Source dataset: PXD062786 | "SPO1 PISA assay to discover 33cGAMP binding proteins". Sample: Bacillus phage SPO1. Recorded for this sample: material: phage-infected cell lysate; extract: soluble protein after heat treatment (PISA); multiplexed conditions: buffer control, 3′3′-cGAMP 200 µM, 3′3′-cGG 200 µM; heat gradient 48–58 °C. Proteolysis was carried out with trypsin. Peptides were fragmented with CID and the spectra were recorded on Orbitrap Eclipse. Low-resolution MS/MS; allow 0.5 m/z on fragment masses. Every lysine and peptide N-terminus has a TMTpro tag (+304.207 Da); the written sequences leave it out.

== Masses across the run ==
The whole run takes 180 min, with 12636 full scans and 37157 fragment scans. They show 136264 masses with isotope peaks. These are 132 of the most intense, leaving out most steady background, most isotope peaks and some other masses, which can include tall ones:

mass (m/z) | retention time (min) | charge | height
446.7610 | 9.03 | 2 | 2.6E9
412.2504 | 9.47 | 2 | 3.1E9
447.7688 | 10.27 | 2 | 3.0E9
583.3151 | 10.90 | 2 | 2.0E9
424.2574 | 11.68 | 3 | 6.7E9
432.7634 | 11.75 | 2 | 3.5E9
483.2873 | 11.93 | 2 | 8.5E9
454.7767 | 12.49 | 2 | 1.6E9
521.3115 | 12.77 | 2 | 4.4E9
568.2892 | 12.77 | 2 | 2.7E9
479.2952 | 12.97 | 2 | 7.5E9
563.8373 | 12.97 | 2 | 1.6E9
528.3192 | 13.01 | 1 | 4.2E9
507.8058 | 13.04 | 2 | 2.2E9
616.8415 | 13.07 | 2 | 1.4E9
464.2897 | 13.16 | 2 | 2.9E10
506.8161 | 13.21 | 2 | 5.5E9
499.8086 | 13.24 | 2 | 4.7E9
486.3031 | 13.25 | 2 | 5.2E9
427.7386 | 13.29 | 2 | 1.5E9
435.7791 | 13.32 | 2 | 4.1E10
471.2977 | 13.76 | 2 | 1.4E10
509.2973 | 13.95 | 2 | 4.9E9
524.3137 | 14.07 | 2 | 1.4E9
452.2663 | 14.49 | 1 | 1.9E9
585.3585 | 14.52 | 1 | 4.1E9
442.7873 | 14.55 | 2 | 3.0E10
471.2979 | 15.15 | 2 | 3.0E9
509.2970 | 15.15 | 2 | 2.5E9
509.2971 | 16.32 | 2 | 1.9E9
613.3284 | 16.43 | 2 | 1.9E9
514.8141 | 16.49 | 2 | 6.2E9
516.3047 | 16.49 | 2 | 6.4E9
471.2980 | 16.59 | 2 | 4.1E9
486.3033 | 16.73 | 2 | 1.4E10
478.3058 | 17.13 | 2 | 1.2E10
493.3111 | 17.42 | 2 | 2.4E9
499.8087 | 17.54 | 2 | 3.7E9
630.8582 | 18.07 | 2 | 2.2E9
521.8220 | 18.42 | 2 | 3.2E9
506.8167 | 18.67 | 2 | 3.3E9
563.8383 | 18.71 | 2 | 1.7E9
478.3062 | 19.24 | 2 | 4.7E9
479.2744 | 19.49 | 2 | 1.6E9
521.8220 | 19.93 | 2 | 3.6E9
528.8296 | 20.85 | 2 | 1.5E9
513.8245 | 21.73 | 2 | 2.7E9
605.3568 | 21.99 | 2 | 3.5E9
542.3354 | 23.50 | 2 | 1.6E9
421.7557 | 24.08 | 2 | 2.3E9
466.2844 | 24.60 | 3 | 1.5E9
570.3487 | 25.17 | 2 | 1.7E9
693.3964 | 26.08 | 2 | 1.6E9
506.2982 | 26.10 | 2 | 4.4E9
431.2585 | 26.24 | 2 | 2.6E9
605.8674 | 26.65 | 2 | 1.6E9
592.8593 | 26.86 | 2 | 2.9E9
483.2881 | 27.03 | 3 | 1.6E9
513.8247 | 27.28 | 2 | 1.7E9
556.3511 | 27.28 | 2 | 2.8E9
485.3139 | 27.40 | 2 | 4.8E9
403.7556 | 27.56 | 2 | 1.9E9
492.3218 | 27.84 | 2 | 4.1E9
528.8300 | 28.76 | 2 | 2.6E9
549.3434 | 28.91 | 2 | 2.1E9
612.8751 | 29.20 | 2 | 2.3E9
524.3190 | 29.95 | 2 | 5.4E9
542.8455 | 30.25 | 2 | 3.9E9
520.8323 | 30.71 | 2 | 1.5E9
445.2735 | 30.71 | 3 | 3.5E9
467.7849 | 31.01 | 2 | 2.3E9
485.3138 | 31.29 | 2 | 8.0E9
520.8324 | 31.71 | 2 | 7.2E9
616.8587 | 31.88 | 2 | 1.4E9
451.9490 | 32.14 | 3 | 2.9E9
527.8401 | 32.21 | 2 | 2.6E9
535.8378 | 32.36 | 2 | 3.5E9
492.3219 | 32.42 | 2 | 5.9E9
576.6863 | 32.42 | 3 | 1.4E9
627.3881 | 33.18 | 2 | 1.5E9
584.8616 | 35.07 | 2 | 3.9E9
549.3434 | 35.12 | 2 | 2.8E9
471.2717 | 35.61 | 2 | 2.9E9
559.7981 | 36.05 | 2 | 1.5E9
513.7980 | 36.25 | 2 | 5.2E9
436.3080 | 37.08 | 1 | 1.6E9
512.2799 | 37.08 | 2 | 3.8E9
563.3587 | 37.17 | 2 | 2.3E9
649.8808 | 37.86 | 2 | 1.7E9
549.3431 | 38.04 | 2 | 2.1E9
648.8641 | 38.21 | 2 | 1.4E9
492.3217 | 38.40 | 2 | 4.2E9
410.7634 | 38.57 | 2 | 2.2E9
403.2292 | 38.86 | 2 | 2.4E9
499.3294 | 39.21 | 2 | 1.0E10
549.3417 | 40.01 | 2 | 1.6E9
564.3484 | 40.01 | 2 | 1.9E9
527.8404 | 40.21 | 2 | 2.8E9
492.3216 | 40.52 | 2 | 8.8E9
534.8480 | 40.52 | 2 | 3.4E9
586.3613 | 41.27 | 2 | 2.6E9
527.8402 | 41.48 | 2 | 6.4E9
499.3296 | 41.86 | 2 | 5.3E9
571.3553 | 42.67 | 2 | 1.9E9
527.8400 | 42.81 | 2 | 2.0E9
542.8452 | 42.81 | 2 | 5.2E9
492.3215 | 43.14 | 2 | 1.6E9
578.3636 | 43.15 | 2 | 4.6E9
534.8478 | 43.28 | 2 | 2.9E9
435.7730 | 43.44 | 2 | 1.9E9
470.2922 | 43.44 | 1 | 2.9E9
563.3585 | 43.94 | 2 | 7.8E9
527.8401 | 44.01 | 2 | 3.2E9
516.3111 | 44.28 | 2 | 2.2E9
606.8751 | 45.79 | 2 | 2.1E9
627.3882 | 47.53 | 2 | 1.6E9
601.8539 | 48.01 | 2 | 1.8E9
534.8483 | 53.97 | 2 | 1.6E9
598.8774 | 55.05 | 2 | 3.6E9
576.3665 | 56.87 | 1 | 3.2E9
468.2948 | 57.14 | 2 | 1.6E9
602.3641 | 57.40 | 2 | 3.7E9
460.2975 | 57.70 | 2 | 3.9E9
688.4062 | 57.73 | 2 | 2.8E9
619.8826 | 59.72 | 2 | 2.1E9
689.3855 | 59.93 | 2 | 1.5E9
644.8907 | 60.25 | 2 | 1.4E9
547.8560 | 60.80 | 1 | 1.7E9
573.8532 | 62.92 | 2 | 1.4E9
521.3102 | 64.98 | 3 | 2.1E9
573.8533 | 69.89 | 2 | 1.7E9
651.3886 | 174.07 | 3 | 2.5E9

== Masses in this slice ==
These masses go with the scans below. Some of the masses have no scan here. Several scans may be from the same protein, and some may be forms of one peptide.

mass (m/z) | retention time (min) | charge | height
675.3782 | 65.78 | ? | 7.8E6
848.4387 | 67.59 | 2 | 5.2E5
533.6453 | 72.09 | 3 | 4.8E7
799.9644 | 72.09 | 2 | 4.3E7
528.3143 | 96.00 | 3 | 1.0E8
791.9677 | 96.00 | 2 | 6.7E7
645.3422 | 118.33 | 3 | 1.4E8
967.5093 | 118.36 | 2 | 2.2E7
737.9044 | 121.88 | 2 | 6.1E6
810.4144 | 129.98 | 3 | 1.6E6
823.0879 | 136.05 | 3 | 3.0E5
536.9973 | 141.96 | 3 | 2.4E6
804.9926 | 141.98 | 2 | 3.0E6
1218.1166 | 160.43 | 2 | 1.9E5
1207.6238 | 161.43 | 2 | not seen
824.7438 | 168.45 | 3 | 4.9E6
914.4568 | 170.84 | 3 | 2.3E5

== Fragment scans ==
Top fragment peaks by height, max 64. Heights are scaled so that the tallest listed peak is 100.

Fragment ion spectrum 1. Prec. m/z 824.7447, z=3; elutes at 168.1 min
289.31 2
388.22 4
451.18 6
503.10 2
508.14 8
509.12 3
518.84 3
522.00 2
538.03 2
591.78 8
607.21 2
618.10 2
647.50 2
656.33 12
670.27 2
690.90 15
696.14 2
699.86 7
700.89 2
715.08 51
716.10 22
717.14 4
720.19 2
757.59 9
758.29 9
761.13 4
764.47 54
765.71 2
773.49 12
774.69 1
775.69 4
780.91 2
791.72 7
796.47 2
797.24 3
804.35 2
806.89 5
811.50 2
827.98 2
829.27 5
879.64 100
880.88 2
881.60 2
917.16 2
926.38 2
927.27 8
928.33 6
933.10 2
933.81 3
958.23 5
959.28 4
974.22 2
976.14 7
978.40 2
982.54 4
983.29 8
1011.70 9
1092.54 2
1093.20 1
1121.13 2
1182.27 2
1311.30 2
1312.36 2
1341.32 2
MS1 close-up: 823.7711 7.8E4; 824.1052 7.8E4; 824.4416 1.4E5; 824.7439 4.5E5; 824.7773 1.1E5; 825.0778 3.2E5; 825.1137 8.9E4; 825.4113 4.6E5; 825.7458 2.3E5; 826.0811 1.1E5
Ion assignments: 289.31: y(3) +GGR, 388.22: y(4) +V, 715.08: y(7) +PDD, 927.27: y(9) +VI, 933.81: y(17) 2+, 978.40: b(6), 656.33: b(9) 2+ +GFE, 699.86: b(10) 2+ +S, 773.49: b(11) 2+ +F, 879.64: b(13) 2+ +VI, 1092.54: b(17) 2+, 690.90: b(10)-H2O 2+, 764.47: b(11)-H2O 2+, 716.10: y(7) isotope, 928.33: y(9) isotope
Sequence: TLSNEEGFESFVIPDDVGGR [0.90]

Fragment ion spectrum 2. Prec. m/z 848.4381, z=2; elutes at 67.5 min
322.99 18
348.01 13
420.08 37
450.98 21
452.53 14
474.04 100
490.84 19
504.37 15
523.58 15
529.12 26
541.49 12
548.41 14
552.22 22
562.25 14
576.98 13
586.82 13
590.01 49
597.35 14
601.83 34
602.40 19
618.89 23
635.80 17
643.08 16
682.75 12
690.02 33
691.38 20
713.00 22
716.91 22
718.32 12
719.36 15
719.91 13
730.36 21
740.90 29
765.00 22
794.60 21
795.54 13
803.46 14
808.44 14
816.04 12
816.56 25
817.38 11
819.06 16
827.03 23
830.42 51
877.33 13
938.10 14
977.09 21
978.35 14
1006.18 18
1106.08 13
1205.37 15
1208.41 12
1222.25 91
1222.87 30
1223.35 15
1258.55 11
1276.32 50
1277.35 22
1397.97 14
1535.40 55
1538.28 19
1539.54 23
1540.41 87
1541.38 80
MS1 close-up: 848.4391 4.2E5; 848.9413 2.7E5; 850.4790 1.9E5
Ion assignments: 474.04: y(4), 690.02: y(6) +TD, 819.06: y(7) +E, 977.09: y(9) +GT, 1106.08: y(10) +E, 1205.37: y(11) +V, 1276.32: y(12) +A, 420.08: b(1) +D, 490.84: b(2) +A, 590.01: b(3) +V, 877.33: b(6) +EGT, 1006.18: b(7) +E, 1222.25: b(9) +TD, 562.25: a(3), 1277.35: y(12) isotope
Sequence: DAVEGTETDVSIR [0.99]

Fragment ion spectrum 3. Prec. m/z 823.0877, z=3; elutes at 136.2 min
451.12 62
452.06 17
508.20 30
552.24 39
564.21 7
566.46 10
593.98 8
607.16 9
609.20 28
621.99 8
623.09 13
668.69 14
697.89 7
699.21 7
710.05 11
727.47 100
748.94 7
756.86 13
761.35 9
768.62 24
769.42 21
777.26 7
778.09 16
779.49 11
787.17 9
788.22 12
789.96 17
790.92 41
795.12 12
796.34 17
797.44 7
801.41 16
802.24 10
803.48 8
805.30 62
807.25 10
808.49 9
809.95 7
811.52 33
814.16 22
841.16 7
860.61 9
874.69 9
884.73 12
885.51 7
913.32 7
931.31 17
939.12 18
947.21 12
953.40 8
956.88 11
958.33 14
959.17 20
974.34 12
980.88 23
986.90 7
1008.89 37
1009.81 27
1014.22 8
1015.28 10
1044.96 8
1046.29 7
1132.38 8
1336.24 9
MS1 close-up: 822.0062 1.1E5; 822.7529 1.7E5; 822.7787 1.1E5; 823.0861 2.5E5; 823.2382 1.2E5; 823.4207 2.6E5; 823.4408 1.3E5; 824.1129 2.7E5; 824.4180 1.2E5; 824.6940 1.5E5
Ion assignments: 451.12: y(1) +K, 552.24: y(2) +T, 699.21: y(3) +F, 814.16: y(4) +D, 913.32: y(5) +V, 1014.22: y(6) +T, 508.20: y(6) 2+, 980.88: y(15) 2+, 621.99: b(3) +SDD, 939.12: b(6) +M[Oxidation]GI, 727.47: b(11) 2+, 778.09: b(12) 2+ +T, 884.73: b(14) 2+ +VD, 958.33: b(15) 2+ +F, 1008.89: b(16) 2+ +T, 796.34: y(4)-H2O, 668.69: b(10)-H2O 2+, 452.06: y(1) isotope, 797.44: y(4)-H2O isotope
Sequence: SDDM[Oxidation]GITAENVTVDFTK [0.99]

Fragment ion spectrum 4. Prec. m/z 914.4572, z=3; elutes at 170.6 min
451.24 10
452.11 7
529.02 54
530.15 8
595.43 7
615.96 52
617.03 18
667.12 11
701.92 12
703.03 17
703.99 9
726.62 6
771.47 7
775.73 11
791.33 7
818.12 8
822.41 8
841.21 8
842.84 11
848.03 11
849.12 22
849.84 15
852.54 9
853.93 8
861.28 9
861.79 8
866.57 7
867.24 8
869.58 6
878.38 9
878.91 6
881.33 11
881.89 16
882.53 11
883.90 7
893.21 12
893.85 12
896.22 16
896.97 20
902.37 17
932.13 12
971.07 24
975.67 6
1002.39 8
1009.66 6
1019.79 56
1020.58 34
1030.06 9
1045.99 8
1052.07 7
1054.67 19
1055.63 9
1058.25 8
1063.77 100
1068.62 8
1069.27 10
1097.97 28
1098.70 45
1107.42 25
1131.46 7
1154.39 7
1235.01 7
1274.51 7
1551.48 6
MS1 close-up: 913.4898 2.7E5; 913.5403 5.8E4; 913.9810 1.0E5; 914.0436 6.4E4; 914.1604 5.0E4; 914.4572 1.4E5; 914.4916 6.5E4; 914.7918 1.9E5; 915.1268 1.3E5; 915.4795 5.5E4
Ion assignments: 529.02: y(5), 615.96: y(6) +S, 703.03: y(7) +S, 842.84: y(15) 2+, 848.03: b(5), 1058.25: b(7) +PI, 775.73: b(11) 2+, 849.12: b(12) 2+ +F, 1019.79: b(15) 2+ +LEV, 1063.77: b(16) 2+ +S, 1107.42: b(17) 2+ +S, 896.97: b(13)-H2O 2+, 1097.97: b(17)-H2O 2+, 530.15: y(5) isotope, 617.03: y(6) isotope, 703.99: y(7) isotope
Sequence: LDEADPISQNYFLEVSSPGAER [0.60]; or another sequence or form [0.40]

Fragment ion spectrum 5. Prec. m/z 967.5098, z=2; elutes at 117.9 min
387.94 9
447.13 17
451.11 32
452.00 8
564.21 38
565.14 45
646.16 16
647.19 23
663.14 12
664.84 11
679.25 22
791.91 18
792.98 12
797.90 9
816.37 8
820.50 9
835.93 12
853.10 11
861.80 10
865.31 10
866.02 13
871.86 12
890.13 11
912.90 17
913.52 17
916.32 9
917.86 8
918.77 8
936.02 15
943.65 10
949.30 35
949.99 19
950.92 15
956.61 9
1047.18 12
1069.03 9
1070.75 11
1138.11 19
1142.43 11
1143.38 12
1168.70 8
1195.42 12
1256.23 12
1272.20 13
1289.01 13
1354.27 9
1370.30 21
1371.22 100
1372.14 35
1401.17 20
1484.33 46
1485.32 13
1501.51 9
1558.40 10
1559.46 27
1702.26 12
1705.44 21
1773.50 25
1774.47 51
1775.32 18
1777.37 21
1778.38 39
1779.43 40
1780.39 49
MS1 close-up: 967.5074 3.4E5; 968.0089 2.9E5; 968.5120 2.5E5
Ion assignments: 451.11: y(1) +K, 564.21: y(2) +L, 679.25: y(3) +D, 865.31: y(4) +W, 1142.43: y(6) +YN, 1558.40: y(10), 447.13: b(2) +AA, 663.14: b(4) +SE, 1370.30: b(9), 452.00: y(1) isotope
Sequence: AASEEYNWDLK [0.90]

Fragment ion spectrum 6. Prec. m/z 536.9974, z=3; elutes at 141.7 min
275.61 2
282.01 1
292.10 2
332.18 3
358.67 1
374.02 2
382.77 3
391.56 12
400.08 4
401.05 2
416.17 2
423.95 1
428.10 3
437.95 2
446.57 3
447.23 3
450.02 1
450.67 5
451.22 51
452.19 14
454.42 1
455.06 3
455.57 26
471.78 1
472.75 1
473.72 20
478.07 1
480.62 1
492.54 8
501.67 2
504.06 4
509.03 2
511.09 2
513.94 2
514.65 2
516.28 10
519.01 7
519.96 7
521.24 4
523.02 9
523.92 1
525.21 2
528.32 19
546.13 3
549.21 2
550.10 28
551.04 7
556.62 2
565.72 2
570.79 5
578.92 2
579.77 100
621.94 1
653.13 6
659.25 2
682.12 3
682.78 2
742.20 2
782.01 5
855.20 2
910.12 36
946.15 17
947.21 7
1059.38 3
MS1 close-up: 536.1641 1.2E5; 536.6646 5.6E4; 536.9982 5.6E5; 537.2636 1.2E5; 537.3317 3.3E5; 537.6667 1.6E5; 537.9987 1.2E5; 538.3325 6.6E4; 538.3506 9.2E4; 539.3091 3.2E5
Ion assignments: 451.22: y(1) +K, 550.10: y(2) +V, 332.18: y(3) 2+ +L, 447.23: y(5) 2+ +DD, 546.13: b(2) +LQ, 659.25: b(3) +I, 946.15: b(6) +GDD, 473.72: b(6) 2+, 1059.38: b(7) +L, 579.77: b(8) 2+ +V, 523.02: y(7)-H2O 2+, 528.32: b(2)-H2O, 452.19: y(1) isotope, 551.04: y(2) isotope, 947.21: b(6) isotope
Sequence: LQIGDDLVK [0.99]

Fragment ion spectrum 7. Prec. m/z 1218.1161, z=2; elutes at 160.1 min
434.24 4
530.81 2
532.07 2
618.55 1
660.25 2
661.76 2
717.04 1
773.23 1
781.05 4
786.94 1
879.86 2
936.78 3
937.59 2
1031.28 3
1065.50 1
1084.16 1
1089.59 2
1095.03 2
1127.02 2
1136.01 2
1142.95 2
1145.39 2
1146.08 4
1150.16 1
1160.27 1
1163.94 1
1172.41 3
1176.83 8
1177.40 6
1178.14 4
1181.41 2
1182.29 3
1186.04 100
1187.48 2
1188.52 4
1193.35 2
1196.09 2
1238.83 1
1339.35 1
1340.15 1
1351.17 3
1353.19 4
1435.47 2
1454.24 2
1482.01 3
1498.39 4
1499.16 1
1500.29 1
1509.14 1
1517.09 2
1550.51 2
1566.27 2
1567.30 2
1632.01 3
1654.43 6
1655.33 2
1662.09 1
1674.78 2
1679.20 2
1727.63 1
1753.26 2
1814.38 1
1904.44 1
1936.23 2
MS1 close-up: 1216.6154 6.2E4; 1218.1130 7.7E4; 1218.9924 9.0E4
Ion assignments: 434.24: b(1) +E
Sequence: EM[Oxidation]TVSNIQQFYLEVQER selected as M+1 [0.70]; or another sequence or form [0.30]

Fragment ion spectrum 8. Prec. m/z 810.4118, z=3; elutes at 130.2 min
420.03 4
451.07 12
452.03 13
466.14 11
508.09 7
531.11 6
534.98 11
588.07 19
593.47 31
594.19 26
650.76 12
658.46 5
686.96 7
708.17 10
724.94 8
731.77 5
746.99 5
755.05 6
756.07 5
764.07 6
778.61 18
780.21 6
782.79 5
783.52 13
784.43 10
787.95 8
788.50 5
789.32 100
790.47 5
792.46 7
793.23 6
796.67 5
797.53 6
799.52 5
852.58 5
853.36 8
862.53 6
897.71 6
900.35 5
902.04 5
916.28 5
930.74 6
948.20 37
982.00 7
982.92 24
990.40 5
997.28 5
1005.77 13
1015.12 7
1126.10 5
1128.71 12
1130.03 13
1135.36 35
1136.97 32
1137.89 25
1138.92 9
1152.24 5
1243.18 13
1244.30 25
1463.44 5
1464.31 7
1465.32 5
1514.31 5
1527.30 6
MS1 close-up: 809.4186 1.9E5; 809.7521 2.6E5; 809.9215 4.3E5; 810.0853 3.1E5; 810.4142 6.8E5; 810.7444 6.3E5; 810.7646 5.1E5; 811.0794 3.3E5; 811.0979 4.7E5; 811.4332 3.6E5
Ion assignments: 466.14: y(3) +QYR, 724.94: y(6) +GSD, 1130.03: y(9) +YLE, 1243.18: y(10) +L, 948.20: y(16) 2+, 1005.77: y(17) 2+ +D, 420.03: b(1) +D, 534.98: b(2) +D, 746.99: b(4) +LV, 452.03: b(5) 2+ +R, 593.47: b(8) 2+ +PAD, 731.77: b(10) 2+ +LY, 853.36: b(12) 2+ +LE
Sequence: DDLVRPADLYLEGSDQYR [0.98]

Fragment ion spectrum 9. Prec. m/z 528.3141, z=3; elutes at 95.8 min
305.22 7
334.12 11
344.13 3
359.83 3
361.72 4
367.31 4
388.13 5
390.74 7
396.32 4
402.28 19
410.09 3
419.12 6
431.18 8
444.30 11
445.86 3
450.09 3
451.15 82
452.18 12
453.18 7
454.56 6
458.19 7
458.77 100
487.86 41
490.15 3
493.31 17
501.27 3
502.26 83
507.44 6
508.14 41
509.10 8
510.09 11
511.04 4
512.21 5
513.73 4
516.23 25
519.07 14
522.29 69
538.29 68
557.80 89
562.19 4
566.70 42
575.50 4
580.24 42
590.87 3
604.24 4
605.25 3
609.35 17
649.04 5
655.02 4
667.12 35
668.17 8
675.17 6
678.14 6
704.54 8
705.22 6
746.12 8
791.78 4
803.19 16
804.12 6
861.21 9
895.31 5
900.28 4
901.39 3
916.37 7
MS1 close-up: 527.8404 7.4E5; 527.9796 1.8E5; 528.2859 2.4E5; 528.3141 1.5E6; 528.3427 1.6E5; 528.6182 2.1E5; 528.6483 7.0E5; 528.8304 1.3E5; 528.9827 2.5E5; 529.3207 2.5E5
Ion assignments: 451.15: y(1) +K, 580.24: y(2) +E, 667.12: y(3) +S, 334.12: y(3) 2+, 419.12: y(5) 2+ +GL, 454.56: y(6) 2+ +A, 490.15: y(7) 2+ +A, 604.24: b(3) +EGI, 675.17: b(4) +A, 746.12: b(5) +A, 803.19: b(6) +G, 402.28: b(6) 2+, 916.37: b(7) +L, 458.77: b(7) 2+, 502.26: b(8) 2+ +S, 566.70: b(9) 2+ +E, 493.31: b(8)-H2O 2+, 557.80: b(9)-H2O 2+, 522.29: parent-H2O 3+, 452.18: y(1) isotope, 668.17: y(3) isotope, 804.12: b(6) isotope
Sequence: EGIAAGLSEK [0.99]

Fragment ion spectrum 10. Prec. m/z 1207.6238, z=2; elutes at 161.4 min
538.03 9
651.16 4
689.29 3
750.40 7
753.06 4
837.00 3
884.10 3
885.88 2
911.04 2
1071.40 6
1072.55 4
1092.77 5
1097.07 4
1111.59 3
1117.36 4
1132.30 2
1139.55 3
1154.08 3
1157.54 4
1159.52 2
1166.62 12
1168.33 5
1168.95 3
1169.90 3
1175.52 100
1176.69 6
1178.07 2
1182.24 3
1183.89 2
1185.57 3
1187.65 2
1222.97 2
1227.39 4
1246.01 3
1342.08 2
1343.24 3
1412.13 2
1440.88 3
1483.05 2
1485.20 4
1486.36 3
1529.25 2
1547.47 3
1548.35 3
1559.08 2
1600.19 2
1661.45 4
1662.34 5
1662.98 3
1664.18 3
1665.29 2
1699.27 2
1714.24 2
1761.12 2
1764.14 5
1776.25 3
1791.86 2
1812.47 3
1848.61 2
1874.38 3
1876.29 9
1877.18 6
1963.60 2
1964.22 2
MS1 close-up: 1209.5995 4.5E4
Ion assignments: 538.03: y(2) +SK, 651.16: y(3) +I, 750.40: y(4) +V, 1111.59: y(7) +FVD, 1117.36: b(7)
Sequence: SM[Oxidation]VDNSYEGFVDVISK [0.70]; or another sequence or form [0.30]

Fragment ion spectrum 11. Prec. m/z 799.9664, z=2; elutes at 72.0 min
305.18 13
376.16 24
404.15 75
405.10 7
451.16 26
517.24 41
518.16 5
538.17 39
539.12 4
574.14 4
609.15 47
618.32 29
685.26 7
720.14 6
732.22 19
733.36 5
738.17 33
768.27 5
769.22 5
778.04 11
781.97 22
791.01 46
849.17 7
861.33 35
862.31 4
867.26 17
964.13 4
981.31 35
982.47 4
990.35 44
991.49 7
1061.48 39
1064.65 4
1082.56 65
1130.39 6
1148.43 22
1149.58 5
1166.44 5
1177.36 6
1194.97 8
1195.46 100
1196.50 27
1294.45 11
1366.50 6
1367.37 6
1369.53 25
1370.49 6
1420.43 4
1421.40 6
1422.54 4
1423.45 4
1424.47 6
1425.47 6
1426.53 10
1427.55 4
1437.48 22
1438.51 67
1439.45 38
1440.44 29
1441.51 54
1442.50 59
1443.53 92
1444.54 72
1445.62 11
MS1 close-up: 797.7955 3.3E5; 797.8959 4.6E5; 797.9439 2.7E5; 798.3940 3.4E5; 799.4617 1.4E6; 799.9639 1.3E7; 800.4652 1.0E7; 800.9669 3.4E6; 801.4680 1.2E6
Ion assignments: 451.16: y(1) +K, 538.17: y(2) +S, 609.15: y(3) +A, 738.17: y(4) +E, 867.26: y(5) +E, 981.31: y(6) +N, 1082.56: y(7) +T, 1195.46: y(8) +L, 404.15: b(1) +V, 517.24: b(2) +L, 618.32: b(3) +T, 732.22: b(4) +N, 861.33: b(5) +E, 990.35: b(6) +E, 1061.48: b(7) +A, 1148.43: b(8) +S, 1130.39: b(8)-H2O, 376.16: a(1), 791.01: parent-H2O 2+, 405.10: b(1) isotope, 518.16: b(2) isotope, 539.12: y(2) isotope, 733.36: b(4) isotope, 862.31: b(5) isotope, 982.47: y(6) isotope, 991.49: b(6) isotope, 1149.58: b(8) isotope, 1196.50: y(8) isotope
Sequence: VLTNEEASK [0.99]

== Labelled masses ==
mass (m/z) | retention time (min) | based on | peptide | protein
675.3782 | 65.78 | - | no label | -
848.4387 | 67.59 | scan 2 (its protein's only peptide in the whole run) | DAVEGTETDVSIR | Putative gene 49 protein (O48403) (rests on one peptide)
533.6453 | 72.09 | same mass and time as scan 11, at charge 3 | VLTNEEASK | -
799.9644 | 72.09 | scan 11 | VLTNEEASK | -
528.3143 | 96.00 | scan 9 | EGIAAGLSEK | -
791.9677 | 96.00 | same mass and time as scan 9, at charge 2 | EGIAAGLSEK | -
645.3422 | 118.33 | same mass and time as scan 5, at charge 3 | AASEEYNWDLK | -
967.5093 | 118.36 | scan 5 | AASEEYNWDLK | -
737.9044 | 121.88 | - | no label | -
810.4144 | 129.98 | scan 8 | DDLVRPADLYLEGSDQYR | -
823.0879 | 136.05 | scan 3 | SDDM[Oxidation]GITAENVTVDFTK | -
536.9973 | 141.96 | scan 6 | LQIGDDLVK | -
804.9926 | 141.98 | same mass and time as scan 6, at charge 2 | LQIGDDLVK | -
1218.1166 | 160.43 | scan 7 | EM[Oxidation]TVSNIQQFYLEVQER selected as M+1 (uncertain) | -
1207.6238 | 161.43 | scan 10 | SM[Oxidation]VDNSYEGFVDVISK (uncertain) | -
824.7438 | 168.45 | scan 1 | TLSNEEGFESFVIPDDVGGR | -
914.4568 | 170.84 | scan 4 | LDEADPISQNYFLEVSSPGAER (uncertain) | -